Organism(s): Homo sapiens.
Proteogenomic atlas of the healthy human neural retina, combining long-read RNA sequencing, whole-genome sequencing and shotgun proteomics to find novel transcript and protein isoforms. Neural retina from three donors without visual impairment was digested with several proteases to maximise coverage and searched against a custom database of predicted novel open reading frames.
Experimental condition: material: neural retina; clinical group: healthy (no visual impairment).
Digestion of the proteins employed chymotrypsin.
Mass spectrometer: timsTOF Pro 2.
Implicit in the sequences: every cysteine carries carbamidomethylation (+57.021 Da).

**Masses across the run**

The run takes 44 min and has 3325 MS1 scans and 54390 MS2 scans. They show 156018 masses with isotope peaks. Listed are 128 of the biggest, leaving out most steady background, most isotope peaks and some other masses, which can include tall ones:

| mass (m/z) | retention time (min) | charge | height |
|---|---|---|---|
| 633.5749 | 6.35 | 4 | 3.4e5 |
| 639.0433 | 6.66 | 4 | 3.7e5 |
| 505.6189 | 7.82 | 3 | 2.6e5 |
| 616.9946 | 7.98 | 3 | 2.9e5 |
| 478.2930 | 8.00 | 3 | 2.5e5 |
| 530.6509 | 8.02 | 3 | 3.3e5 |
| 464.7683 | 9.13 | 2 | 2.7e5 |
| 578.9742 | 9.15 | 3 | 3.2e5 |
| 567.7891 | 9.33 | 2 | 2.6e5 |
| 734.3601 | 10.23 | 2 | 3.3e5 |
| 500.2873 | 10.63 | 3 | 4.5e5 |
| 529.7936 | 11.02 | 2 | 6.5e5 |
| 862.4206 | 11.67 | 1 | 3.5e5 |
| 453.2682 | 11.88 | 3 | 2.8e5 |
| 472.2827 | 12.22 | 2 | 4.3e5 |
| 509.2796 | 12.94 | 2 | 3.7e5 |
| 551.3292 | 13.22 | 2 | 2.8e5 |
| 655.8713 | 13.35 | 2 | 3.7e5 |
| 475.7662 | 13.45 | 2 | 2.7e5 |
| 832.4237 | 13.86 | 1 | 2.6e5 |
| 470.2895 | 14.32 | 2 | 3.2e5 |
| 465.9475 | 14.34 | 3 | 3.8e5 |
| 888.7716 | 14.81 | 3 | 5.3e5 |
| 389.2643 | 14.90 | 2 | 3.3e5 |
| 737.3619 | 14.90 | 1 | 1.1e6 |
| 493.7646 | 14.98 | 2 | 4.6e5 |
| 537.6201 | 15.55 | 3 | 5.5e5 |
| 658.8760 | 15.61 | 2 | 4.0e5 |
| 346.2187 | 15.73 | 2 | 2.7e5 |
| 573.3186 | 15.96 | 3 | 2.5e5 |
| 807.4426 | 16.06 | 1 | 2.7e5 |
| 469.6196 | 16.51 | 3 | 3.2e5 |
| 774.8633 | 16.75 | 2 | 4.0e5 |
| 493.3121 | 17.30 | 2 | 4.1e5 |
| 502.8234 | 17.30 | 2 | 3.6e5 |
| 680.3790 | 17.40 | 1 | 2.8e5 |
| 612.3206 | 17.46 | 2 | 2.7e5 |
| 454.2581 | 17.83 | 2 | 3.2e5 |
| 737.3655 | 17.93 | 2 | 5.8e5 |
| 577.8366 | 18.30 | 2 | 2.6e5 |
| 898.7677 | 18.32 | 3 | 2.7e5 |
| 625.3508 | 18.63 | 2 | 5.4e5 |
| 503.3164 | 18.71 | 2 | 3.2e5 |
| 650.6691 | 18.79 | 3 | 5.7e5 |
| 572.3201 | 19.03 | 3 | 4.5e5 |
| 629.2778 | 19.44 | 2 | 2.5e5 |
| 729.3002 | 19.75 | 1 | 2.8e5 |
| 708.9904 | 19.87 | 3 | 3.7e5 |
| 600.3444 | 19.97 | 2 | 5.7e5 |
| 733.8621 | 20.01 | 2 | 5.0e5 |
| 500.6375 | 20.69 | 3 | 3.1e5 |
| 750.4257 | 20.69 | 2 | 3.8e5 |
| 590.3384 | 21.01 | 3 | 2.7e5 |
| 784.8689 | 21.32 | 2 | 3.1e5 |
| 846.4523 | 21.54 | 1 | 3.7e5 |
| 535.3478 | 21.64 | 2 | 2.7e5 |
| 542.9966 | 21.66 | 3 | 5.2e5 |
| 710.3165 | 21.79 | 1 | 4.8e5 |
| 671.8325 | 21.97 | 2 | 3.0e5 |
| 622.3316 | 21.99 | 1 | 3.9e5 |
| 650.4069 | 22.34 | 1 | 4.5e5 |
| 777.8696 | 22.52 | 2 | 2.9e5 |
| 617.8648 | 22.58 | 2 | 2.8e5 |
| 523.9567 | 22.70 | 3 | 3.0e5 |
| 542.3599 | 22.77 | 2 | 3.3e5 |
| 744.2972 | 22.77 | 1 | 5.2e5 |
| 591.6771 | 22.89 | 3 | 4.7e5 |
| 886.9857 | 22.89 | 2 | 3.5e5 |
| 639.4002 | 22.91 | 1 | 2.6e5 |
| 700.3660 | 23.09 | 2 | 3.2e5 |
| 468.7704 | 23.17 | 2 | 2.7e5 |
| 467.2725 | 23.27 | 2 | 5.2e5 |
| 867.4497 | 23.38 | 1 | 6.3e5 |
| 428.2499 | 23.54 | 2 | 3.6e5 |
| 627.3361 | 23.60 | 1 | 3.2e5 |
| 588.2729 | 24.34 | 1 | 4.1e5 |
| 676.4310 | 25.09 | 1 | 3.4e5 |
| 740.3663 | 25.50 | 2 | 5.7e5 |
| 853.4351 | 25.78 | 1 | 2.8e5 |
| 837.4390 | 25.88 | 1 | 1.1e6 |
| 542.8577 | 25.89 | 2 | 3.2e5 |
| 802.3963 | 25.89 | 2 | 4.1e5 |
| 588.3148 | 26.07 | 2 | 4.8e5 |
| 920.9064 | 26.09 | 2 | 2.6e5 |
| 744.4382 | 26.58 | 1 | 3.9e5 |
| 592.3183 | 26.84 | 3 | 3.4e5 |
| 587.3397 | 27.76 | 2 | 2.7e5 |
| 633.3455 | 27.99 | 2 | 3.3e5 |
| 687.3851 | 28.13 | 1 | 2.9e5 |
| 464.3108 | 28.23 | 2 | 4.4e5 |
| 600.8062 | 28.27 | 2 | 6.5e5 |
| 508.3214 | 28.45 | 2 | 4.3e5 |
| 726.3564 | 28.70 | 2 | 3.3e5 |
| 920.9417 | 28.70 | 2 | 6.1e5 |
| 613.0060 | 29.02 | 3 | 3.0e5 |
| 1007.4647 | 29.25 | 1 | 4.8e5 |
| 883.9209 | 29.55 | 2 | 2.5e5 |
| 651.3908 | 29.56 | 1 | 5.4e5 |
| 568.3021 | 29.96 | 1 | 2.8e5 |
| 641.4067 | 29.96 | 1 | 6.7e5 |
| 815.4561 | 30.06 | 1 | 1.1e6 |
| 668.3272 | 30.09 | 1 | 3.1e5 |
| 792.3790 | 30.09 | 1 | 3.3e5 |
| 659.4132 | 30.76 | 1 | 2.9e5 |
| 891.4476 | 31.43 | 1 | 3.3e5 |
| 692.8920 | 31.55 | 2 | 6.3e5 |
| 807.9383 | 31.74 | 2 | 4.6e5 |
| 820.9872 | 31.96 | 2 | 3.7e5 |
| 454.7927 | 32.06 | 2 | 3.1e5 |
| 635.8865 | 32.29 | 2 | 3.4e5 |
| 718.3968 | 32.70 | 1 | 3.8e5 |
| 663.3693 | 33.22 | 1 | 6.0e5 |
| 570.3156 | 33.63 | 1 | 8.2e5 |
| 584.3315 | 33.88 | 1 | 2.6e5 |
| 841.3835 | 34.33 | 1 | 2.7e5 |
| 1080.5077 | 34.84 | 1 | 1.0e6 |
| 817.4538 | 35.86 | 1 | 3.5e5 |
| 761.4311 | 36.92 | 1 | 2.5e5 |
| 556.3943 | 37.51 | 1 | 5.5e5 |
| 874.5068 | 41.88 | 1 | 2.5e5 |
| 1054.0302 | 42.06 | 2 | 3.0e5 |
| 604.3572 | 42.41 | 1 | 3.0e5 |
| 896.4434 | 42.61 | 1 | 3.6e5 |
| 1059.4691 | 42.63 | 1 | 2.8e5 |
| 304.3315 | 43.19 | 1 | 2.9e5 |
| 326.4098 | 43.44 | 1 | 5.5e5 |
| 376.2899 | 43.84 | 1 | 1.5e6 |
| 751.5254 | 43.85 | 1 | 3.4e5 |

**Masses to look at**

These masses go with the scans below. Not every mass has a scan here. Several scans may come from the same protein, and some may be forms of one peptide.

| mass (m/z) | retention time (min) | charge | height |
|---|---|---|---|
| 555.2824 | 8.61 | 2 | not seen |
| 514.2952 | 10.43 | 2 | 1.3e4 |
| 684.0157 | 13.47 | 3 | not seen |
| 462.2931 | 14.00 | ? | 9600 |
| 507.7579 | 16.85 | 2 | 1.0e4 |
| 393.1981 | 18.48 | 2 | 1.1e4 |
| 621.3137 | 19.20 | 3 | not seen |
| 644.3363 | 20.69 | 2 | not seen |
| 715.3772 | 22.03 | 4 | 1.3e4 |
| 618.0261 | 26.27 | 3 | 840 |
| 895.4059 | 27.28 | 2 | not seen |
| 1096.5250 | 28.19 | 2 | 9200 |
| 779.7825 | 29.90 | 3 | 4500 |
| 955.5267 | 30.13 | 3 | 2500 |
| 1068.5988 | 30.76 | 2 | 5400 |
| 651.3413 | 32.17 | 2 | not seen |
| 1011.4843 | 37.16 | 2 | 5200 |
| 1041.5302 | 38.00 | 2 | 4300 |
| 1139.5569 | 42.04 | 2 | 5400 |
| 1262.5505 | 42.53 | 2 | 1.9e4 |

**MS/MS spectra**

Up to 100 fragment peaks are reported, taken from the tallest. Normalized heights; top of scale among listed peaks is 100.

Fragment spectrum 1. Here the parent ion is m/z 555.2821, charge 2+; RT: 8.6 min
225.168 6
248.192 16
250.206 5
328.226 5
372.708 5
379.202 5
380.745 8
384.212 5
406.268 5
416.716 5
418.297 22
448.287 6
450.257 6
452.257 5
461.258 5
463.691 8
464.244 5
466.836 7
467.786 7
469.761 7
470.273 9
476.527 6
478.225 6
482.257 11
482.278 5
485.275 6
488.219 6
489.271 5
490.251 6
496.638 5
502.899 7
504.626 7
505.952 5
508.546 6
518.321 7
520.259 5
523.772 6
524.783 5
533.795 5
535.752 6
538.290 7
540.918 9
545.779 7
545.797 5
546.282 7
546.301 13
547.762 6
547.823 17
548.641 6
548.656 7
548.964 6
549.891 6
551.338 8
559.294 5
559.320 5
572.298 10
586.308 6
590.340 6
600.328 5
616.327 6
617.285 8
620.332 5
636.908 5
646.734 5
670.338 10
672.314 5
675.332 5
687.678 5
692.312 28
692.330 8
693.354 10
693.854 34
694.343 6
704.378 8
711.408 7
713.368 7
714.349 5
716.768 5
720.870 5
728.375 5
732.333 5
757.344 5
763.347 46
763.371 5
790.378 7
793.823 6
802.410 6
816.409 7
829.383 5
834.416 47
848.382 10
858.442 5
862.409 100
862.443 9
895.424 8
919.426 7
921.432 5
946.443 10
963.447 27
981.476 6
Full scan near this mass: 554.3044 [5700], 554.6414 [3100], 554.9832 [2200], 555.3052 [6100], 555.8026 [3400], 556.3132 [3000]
Potential peptides:
- FSERGDAVTK (0.99)
Protein: Proteasome activator complex subunit 1 (PSME1, Q06323)
Assigned peaks:
b4 520.259
b6 692.312
b7 763.347
b8 862.409
b9 963.447
y6-18 572.298
y8-17 858.442
b9-17 946.443
a8 834.416
precursor-18^2 546.282

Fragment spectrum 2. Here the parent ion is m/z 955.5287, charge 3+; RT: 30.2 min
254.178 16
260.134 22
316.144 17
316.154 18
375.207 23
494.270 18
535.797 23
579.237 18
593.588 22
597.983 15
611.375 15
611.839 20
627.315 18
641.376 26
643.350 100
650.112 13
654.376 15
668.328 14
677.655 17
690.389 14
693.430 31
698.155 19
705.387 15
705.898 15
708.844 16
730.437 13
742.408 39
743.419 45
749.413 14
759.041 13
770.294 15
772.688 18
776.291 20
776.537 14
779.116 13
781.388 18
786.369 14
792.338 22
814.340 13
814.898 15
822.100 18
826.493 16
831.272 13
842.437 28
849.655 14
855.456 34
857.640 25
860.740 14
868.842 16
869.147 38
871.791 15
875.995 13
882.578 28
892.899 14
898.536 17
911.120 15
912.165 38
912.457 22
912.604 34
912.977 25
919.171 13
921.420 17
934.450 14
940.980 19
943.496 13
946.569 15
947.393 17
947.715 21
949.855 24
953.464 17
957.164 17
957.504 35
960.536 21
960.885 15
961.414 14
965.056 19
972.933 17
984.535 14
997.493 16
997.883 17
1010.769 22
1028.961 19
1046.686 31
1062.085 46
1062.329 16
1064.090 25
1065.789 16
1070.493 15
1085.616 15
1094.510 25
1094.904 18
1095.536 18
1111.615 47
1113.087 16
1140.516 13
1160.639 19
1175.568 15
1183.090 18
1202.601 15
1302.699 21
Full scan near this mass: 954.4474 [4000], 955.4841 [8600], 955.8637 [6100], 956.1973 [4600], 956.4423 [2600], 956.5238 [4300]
Potential peptides:
- GNDKLIKEGDIVKRTGAIVDVPVGEEL (0.90)
Protein: ATP synthase F(1) complex subunit alpha, mitochondrial (ATP5F1A, P25705)
Assigned peaks:
y6 643.350
y7 742.408
b6 641.376
b10^2 535.797
b13^2 705.898
b17^2 898.536
b20^2 1062.085
b21^2 1111.615
b25^2 1302.699
y22-17^2 1160.639
b18-17^2 946.569
precursor-17^3 949.855

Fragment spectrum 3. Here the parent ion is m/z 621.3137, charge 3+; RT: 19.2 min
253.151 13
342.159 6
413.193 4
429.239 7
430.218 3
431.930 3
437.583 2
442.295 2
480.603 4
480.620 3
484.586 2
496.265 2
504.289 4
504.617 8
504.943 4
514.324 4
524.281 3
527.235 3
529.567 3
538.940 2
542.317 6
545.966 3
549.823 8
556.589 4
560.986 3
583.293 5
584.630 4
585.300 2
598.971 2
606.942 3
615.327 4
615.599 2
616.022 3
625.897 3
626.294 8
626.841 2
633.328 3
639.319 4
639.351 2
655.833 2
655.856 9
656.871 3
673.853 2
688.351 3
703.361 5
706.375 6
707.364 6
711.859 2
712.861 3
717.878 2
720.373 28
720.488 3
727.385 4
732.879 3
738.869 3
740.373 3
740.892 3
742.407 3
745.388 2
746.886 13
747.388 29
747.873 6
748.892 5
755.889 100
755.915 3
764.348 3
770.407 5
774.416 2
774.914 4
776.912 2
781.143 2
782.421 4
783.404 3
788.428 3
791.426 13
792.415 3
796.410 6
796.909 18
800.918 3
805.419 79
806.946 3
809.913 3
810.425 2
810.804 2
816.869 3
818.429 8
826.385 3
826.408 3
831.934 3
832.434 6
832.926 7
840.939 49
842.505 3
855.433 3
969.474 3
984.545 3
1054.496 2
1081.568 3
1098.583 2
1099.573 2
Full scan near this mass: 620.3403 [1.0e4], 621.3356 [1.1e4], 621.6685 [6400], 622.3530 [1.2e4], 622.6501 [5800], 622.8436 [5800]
Potential peptides:
- NGKELNKSINPDEAVAY (0.90)
Protein: Heat shock cognate 71 kDa protein (HSPA8, P11142) (or a close relative)
Assigned peaks:
y7 764.348
b9 984.545
b10 1098.583
b12^2 655.833
b13^2 720.373
b14^2 755.889
b15^2 805.419
b16^2 840.939
b5-18 524.281
b6-17 639.319
b10-17 1081.568
b13-17^2 711.859
b14-18^2 746.886
b14-17^2 747.388
b15-18^2 796.410
b15-17^2 796.909
b16-18^2 831.934
b16-17^2 832.434
precursor-18^3 615.327
b16-17^2 iso1 832.926
b10 iso1 1099.573

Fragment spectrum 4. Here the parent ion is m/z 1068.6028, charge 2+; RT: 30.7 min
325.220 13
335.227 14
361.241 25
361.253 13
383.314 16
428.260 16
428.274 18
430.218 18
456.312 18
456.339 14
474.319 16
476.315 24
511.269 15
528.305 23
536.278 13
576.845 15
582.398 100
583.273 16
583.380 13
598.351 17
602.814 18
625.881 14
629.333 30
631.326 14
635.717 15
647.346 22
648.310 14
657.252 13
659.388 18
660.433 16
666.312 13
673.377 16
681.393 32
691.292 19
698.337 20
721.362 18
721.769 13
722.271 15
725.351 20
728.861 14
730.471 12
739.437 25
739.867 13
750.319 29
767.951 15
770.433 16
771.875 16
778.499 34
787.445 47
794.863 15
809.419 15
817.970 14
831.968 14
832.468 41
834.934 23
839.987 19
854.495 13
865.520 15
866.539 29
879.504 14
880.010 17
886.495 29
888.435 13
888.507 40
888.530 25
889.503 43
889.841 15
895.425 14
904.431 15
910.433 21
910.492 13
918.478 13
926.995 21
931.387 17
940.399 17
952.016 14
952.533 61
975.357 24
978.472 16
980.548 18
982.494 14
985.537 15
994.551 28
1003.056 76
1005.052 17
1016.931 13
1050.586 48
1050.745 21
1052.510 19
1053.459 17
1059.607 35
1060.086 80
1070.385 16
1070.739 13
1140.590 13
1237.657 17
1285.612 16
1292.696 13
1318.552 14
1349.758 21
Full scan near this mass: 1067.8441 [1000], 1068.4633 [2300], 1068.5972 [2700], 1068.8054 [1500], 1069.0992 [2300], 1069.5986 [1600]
Potential peptides:
- IRLAQPVSGTQVVQGQIQTL (0.98)
Protein: Nuclear transcription factor Y subunit gamma (NFYC, Q13952)
Assigned peaks:
y6 659.388
y7 787.445
y8 886.495
y9 985.537
b7 778.499
b8 865.520
b12^2 625.881
b13 1349.758
b14^2 739.437
b15^2 767.951
b16^2 831.968
b17^2 888.507
b18^2 952.533
b19^2 1003.056
y7-17 770.433
b17-18^2 879.504
b17-17^2 880.010
b19-17^2 994.551
precursor-18^2 1059.607
precursor-17^2 1060.086

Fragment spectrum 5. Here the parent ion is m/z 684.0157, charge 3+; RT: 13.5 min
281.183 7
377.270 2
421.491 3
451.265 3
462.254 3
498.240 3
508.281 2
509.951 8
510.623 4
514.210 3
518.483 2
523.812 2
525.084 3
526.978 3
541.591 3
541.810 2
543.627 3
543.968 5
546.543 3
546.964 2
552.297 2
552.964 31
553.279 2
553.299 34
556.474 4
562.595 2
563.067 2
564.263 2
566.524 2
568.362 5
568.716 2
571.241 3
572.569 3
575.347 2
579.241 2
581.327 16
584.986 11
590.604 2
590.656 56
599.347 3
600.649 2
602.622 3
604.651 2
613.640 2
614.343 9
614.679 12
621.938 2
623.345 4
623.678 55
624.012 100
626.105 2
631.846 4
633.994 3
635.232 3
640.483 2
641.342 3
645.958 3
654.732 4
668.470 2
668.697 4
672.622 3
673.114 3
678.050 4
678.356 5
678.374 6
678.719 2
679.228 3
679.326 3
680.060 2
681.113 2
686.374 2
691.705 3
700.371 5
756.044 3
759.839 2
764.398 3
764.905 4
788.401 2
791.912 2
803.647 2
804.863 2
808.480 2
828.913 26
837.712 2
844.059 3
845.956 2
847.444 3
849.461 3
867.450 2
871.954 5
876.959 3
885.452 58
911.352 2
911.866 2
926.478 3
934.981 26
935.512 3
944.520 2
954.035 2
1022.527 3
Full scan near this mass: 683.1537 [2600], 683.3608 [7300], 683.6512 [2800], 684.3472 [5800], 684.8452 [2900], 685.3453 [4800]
Potential peptides:
- TFRENAKAKTDHGAEIVY (0.90)
Protein: Microtubule-associated protein tau (MAPT, P10636)
Assigned peaks:
y7 788.401
b7 847.444
b9^2 523.812
b11^2 631.846
b12^2 700.371
b14^2 764.398
b15^2 828.913
b16^2 885.452
b17^2 934.981
b16-17^2 876.959
b17-17^2 926.478
precursor-17^3 678.356
b14^2 iso1 764.905

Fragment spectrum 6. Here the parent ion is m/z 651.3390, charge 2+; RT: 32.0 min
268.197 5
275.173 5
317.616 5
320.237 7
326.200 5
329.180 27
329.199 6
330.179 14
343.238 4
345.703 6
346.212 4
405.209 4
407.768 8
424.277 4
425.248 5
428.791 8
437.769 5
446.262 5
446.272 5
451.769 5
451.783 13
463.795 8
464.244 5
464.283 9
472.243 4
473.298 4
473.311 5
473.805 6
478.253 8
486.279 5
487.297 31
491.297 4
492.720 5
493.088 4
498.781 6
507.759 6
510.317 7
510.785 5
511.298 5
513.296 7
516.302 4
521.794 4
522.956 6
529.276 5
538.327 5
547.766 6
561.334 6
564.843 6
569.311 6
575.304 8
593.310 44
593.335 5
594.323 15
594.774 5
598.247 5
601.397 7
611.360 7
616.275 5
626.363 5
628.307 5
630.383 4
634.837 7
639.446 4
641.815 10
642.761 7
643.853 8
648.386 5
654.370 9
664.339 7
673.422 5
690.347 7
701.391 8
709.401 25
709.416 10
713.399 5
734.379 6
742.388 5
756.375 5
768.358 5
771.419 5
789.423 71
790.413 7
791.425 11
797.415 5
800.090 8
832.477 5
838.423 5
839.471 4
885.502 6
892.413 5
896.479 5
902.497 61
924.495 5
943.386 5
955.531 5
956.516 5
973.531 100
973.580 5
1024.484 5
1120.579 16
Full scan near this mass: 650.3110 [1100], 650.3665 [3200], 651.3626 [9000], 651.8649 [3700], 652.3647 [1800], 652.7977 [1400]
Potential peptides:
- YKATEPVIAFY (0.99)
Protein: Adenylate kinase isoenzyme 1 (AK1, P00568)
Assigned peaks:
y6 709.401
y7 838.423
b4 464.244
b5 593.310
b6 690.347
b7 789.423
b8 902.497
b8^2 451.769
b9 973.531
b10 1120.579
b5-18 575.304
b7-18 771.419
b8-17 885.502
b9-18 955.531
b9-17 956.516
b9-18^2 478.253
b5 iso1 594.323
b7 iso1 790.413

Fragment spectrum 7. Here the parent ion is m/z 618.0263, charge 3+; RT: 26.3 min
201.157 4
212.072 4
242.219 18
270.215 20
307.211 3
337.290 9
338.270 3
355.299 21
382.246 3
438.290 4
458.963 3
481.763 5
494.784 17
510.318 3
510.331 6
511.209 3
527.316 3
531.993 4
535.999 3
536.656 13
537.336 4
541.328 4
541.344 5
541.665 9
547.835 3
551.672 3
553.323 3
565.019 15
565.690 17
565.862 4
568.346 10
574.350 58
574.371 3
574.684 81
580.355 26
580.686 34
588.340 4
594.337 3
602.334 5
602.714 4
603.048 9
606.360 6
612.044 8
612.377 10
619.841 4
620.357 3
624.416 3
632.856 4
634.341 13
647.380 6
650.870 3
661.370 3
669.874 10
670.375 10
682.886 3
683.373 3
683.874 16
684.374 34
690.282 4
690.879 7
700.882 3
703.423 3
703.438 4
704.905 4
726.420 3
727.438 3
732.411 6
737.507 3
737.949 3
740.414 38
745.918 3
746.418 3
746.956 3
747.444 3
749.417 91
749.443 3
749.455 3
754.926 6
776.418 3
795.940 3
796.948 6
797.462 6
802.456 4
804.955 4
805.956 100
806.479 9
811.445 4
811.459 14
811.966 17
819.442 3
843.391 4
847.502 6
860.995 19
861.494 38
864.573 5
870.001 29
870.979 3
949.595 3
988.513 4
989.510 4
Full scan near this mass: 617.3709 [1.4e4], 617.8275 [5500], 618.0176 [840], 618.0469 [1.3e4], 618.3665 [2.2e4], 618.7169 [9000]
Potential peptides:
- IKLPNLGKHEKFSEVL (0.99)
Protein: Creatine kinase B-type (CKB, P12277)
Assigned peaks:
y8 988.513
y12^2 700.882
y13^2 749.417
y14^2 805.956
y15^2 870.001
b8 864.573
b12^2 703.423
b14^2 811.459
b15^2 860.995
y13-18^2 740.414
y14-18^2 796.948
y15-17^2 861.494
b14-18^2 802.456
y14-18^2 iso1 797.462
b14^2 iso1 811.966
y8 iso1 989.510

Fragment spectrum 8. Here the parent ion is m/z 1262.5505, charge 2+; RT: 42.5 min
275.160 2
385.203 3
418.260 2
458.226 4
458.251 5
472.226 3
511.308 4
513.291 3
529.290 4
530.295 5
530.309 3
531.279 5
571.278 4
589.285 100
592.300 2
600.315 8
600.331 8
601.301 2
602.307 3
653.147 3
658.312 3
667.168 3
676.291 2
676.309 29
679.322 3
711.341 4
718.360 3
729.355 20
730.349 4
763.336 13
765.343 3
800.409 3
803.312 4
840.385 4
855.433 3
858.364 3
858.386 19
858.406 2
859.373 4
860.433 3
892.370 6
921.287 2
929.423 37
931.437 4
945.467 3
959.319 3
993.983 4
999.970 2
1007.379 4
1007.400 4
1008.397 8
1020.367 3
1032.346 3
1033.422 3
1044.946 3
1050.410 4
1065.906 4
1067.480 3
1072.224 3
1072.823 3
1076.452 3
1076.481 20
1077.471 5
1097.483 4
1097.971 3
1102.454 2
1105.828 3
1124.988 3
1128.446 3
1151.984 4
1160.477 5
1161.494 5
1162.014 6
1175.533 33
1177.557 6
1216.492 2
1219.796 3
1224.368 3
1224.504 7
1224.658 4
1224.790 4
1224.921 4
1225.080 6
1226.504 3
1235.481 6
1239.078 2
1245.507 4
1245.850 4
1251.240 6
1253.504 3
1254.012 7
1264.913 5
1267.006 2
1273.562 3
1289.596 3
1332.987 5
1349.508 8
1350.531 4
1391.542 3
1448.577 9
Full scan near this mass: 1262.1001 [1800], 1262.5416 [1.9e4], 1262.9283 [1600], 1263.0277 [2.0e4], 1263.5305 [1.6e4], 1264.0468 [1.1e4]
Potential peptides:
- SLEQAAEEAFVNDIDESSPGTEW (0.99)
Protein: Clathrin light chain A (CLTA, P09496)
Assigned peaks:
y5 589.285
y6 676.291
y7 763.336
y8 892.370
y9 1007.400
y11 1235.481
y12 1349.508
y13 1448.577
b4 458.226
b6 600.315
b7 729.355
b8 858.386
b9 929.423
b10 1076.481
b11 1175.533
b12 1289.596
y10-18 1102.454
b7-18 711.341
b8-18 840.385
precursor-18^2 1253.504
precursor-17^2 1254.012
b7 iso1 730.349
b10 iso1 1077.471
y12 iso1 1350.531

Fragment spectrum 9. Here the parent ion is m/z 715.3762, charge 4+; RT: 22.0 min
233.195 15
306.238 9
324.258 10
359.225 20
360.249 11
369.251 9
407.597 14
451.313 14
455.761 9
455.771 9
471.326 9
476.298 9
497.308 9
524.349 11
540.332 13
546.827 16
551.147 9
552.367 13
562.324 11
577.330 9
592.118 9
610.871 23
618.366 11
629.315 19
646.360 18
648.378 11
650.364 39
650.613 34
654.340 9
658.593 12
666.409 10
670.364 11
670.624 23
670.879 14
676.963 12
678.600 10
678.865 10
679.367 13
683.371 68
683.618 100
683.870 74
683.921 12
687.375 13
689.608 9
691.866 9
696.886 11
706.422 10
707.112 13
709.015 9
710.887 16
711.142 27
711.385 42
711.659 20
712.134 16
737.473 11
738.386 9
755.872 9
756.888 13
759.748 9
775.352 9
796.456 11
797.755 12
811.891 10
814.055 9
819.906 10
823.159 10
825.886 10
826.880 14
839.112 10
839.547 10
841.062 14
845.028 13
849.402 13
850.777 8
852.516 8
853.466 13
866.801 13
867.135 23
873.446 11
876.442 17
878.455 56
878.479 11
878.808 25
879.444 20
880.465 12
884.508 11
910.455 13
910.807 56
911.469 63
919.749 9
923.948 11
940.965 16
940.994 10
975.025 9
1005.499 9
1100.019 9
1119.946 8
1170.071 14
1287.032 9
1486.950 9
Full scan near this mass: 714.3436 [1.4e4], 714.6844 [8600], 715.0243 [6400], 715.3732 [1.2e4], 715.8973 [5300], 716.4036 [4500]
Potential peptides:
- KPPAQKSIQEIQELDKDDESLRKY (0.90)
Protein: Rho GDP-dissociation inhibitor 1 (ARHGDIA, P52565)
Assigned peaks:
y5 666.409
y7 910.455
y12^2 755.872
y13^2 819.906
y14^2 876.442
y15^2 940.965
y22^3 878.455
y23^3 910.807
b11^2 610.871
b15^2 853.466
b17^2 975.025
b17^3 650.364
y4-17 562.324
y5-18 648.378
precursor-18^4 710.887
precursor-17^4 711.142
precursor-17^4 iso1 711.385

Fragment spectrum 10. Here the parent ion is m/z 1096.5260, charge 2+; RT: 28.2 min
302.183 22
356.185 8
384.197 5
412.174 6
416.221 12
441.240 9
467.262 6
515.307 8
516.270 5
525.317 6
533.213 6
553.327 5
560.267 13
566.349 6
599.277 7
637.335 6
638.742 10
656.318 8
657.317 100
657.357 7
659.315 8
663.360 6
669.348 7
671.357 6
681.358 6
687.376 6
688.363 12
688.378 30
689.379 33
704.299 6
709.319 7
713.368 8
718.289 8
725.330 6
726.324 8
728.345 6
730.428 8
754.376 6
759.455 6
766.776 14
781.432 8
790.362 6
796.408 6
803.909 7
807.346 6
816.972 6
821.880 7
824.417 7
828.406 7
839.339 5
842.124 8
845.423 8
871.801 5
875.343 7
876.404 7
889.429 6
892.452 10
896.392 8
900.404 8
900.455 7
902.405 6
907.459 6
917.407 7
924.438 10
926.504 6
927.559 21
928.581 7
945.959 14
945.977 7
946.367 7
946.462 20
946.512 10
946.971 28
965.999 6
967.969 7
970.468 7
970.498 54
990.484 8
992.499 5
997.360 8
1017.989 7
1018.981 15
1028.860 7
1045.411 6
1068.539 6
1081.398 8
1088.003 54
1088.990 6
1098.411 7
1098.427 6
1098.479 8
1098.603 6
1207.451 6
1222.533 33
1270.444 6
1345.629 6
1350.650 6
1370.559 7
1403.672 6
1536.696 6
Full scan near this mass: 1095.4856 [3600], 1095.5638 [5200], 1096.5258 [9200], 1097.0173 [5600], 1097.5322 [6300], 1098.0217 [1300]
Potential peptides:
- SAVSNTKPGQPPQGWPGSNPW (0.99)
Protein: MAPK-interacting and spindle-stabilizing protein-like (MAPK1IP1L, Q8NDC0)
Assigned peaks:
y8 900.404
y12 1350.650
y17^2 924.438
y18^2 967.969
b6 560.267
b7 688.363
b10 970.498
b17^2 845.423
b19^2 945.959
b9-18 824.417
precursor-17^2 1088.003
internal NTKP 441.240
b19^2 iso1 946.462
b19^2 iso2 946.971

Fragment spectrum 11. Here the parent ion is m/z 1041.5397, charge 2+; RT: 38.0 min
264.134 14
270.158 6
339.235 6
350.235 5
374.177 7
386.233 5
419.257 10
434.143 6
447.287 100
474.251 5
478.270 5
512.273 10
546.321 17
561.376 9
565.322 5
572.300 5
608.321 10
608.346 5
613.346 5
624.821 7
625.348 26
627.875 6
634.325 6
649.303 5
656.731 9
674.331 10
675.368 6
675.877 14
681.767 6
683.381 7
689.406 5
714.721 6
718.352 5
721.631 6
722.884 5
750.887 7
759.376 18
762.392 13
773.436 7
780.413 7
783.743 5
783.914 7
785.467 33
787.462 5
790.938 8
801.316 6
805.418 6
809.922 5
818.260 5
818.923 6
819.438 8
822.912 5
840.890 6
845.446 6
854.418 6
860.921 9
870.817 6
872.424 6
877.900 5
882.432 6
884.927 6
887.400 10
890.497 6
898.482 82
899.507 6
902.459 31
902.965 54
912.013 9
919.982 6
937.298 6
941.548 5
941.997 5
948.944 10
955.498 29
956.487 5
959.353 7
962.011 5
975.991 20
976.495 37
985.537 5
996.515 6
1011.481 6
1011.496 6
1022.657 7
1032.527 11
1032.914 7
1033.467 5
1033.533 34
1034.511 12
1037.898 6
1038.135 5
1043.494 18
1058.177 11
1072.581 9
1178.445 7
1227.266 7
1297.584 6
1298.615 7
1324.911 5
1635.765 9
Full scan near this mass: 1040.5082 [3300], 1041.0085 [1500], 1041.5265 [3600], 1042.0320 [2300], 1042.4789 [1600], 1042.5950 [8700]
Potential peptides:
- TANPQLQEQMRPQLPAFL (0.99)
Protein: Ubiquilin-2 (UBQLN2, Q9UHD9)
Assigned peaks:
y7 785.467
y8 941.548
y9 1072.581
y15^2 898.482
y16^2 955.498
b6 625.348
b8 882.432
b11 1297.584
b11^2 649.303
b14 1635.765
b16^2 902.459
b17^2 975.991
b6-17 608.321
b14-17^2 809.922
precursor-18^2 1032.527
b16^2 iso1 902.965
b17^2 iso1 976.495

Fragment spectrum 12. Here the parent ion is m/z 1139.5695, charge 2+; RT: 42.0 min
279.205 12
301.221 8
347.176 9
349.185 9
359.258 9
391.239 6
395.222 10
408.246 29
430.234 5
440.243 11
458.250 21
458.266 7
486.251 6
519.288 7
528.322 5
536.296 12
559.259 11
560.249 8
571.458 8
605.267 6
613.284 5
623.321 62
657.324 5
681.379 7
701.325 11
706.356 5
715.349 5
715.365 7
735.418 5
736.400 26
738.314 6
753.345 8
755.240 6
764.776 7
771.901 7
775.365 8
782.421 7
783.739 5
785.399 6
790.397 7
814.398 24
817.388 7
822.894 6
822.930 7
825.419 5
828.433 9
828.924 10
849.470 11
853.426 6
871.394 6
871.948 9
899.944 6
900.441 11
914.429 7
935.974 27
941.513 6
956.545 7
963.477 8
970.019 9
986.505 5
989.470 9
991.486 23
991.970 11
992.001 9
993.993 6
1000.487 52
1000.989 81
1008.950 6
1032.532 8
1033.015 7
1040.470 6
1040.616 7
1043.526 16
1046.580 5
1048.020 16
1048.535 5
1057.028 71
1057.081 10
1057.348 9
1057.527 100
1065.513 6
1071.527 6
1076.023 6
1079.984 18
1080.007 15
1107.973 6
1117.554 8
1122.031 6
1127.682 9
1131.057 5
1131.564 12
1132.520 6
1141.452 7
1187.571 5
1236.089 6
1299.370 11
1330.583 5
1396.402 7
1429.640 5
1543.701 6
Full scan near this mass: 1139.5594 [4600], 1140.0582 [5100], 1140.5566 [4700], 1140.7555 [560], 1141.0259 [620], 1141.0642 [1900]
Potential peptides:
- VDSQEAALKESGDVLLSGAEIF (0.99)
Protein: Ketimine reductase mu-crystallin (CRYM, Q14894)
Assigned peaks:
y6 623.321
y7 736.400
y8 849.470
y20^2 1032.532
b7 701.325
b8 814.398
b10 1071.527
b13 1330.583
b14 1429.640
b14^2 715.349
b15^2 771.901
b16^2 828.433
b17^2 871.948
b18^2 900.441
b19^2 935.974
b20^2 1000.487
b21^2 1057.028
b14-18^2 706.356
b20-18^2 991.486
b20-17^2 991.970
b21-18^2 1048.020
b21-17^2 1048.535
a10 1043.526
precursor-17^2 1131.057
internal LKES 458.266
b16^2 iso1 828.924
b20-18^2 iso1 992.001
b20^2 iso1 1000.989
b21^2 iso1 1057.527
precursor-17^2 iso1 1131.564

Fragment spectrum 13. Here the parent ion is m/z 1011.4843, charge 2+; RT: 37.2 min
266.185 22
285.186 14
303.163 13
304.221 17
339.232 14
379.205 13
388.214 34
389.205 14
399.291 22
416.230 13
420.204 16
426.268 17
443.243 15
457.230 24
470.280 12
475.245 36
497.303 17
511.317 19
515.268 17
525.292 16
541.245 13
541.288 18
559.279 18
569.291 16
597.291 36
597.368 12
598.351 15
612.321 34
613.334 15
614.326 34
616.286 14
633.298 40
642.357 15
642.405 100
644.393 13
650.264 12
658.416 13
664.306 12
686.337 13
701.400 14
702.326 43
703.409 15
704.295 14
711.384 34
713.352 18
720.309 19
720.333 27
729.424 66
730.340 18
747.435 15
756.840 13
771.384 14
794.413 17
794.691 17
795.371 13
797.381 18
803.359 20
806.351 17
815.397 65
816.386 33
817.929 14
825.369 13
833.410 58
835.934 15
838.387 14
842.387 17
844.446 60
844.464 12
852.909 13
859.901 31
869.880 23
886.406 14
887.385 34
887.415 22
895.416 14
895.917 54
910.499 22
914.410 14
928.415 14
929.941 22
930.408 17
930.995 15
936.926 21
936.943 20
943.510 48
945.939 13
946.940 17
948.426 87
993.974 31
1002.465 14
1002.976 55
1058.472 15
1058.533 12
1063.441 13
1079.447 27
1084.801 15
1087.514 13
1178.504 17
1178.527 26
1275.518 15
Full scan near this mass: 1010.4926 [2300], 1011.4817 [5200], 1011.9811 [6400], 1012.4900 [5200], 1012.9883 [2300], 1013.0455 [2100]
Potential peptides:
- SNVSSTGSIDMVDSPQLATL (0.90)
Protein: Microtubule-associated protein tau (MAPT, P10636)
Assigned peaks:
y6 642.405
y7 729.424
y8 844.446
y9 943.510
b7 633.298
b8 720.309
b9 833.410
b10 948.426
b11 1079.447
b12 1178.527
y7-18 711.384
b8-18 702.326
b9-18 815.397
b9-17 816.386
b10-18 930.408
b13-18 1275.518
precursor-18^2 1002.465
precursor-17^2 1002.976

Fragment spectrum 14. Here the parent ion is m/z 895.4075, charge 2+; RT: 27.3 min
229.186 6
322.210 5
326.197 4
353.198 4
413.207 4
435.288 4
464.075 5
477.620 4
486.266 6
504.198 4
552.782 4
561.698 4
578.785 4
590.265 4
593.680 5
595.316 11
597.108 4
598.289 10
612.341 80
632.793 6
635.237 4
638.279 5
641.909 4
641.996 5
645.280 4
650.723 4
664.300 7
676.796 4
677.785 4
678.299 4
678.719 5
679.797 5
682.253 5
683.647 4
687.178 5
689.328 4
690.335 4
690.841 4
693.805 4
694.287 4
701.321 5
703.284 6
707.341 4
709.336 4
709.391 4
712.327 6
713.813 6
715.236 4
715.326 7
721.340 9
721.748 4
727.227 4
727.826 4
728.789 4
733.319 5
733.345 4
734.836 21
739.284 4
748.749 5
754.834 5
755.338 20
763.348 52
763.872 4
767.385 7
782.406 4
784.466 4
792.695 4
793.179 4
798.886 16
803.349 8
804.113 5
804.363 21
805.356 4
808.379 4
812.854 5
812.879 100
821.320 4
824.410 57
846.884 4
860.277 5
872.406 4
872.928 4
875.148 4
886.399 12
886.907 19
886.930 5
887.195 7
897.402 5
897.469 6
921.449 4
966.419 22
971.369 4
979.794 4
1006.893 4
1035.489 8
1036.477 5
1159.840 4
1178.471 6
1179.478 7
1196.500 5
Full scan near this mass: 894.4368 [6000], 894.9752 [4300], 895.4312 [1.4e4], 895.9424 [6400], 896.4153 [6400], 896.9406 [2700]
Potential peptides:
- VGNRANPDPNCCLGVF (0.99)
Protein: Transformer-2 protein homolog beta (TRA2B, P62995)
Assigned peaks:
y6 755.338
y8 966.419
y10 1178.471
b6 612.341
b7 709.391
b8 824.410
b9 921.449
b10 1035.489
b11^2 598.289
b12^2 678.299
b13^2 734.836
b14^2 763.348
b15^2 812.879
y14-18^2 808.379
b6-17 595.316
b14-17^2 754.834
b15-17^2 804.363
precursor-18^2 886.399
precursor-17^2 886.907
b10 iso1 1036.477
y10 iso1 1179.478

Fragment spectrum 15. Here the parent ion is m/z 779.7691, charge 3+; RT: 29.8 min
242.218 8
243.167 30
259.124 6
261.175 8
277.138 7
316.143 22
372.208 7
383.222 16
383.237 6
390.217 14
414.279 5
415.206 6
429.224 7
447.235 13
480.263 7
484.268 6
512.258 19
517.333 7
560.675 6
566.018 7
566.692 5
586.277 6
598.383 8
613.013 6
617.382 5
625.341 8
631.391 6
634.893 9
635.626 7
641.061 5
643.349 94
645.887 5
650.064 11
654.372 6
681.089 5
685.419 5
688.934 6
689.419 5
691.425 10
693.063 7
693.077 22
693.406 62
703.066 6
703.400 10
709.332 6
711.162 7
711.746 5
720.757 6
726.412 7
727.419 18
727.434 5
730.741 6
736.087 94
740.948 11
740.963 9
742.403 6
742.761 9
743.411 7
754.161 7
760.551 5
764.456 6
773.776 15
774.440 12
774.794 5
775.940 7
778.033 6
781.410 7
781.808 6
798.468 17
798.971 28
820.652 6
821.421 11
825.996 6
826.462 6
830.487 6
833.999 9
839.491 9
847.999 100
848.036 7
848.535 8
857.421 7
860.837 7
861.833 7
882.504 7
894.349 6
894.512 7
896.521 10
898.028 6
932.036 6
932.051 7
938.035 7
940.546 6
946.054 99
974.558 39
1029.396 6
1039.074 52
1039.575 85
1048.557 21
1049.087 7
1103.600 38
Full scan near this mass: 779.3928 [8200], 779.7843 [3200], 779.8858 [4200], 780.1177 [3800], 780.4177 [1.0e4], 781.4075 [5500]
Against scan 2, this peptide measures about 527.28 Da lighter. Recurring here: that scan's y6 and y7. Moved by the same mass, divided by the ion's charge: scan 2's b17^2 to 634.893 (b12^2 here), b25^2 to 1039.074 (b20^2 here).
Potential peptides:
- IKEGDIVKRTGAIVDVPVGEEL (0.99)
Protein: ATP synthase F(1) complex subunit alpha, mitochondrial (ATP5F1A, P25705)
Assigned peaks:
y6 643.349
y7 742.403
y8 857.421
y17^2 898.028
y20^2 1048.557
b12^2 634.893
b13^2 691.425
b14^2 740.948
b15^2 798.468
b16^2 847.999
b17^2 896.521
b18^2 946.054
b19^2 974.558
b20^2 1039.074
b21^2 1103.600
y6-18 625.341
y20-18^2 1039.575
b16-17^2 839.491
precursor-18^3 773.776
b15^2 iso1 798.971

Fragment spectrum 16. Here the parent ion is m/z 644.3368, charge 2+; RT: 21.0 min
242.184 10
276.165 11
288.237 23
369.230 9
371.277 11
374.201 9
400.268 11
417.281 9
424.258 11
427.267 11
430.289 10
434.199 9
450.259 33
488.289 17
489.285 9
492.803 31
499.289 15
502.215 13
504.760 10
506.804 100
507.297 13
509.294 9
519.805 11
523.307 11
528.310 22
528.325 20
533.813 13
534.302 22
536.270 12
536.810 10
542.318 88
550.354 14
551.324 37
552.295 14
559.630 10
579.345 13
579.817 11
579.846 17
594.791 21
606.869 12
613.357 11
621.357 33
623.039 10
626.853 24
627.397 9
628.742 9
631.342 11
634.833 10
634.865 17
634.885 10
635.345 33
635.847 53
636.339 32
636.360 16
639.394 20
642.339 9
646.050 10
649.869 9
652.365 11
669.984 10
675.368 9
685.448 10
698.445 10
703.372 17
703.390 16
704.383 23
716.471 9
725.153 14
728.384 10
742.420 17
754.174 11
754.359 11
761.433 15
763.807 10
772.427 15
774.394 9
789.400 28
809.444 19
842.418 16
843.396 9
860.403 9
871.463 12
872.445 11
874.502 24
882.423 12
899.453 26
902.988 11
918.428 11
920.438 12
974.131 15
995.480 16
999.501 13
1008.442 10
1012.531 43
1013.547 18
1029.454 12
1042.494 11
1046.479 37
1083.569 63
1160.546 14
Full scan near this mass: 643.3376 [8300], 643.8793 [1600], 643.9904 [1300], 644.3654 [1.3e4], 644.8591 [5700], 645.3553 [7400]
Potential peptides:
- KIQERDELAW (0.99)
Protein: Alpha-2-macroglobulin receptor-associated protein (LRPAP1, P30533)
Assigned peaks:
y6 789.400
y7 918.428
y8 1046.479
b2 242.184
b4 499.289
b7 899.453
b8 1012.531
b9 1083.569
y8-17 1029.454
b7-17 882.423
a7 871.463
b8 iso1 1013.547

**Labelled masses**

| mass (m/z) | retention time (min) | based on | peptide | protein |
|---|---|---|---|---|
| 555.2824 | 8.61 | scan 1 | FSERGDAVTK | PSME1 |
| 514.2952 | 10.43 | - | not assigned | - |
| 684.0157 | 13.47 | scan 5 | TFRENAKAKTDHGAEIVY | MAPT |
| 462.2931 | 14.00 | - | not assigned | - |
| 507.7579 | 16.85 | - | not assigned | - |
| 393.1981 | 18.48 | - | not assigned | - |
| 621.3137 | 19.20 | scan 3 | NGKELNKSINPDEAVAY | HSPA8 (or a close relative) |
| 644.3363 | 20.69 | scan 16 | KIQERDELAW | LRPAP1 |
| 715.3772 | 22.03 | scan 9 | KPPAQKSIQEIQELDKDDESLRKY | ARHGDIA |
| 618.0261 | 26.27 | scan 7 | IKLPNLGKHEKFSEVL | CKB |
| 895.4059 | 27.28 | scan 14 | VGNRANPDPNCCLGVF | TRA2B |
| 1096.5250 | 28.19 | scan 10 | SAVSNTKPGQPPQGWPGSNPW | MAPK1IP1L |
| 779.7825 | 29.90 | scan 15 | IKEGDIVKRTGAIVDVPVGEEL | ATP5F1A |
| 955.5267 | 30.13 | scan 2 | GNDKLIKEGDIVKRTGAIVDVPVGEEL | ATP5F1A |
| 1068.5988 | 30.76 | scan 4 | IRLAQPVSGTQVVQGQIQTL | NFYC |
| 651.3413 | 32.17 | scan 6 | YKATEPVIAFY | AK1 |
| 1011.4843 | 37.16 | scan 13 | SNVSSTGSIDMVDSPQLATL | MAPT |
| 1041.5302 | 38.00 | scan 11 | TANPQLQEQMRPQLPAFL | UBQLN2 |
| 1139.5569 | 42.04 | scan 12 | VDSQEAALKESGDVLLSGAEIF | CRYM |
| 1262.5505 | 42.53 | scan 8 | SLEQAAEEAFVNDIDESSPGTEW | CLTA |

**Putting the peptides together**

- Scans 2 and 15: 2 peptides of ATP synthase F(1) complex subunit alpha, mitochondrial (ATP5F1A, P25705). These scans cover residues 120-146 of its 553 residues.
- Scans 5 and 13: 2 peptides of Microtubule-associated protein tau (MAPT, P10636). These scans cover residues 694-711 and 726-745 of its 758 residues.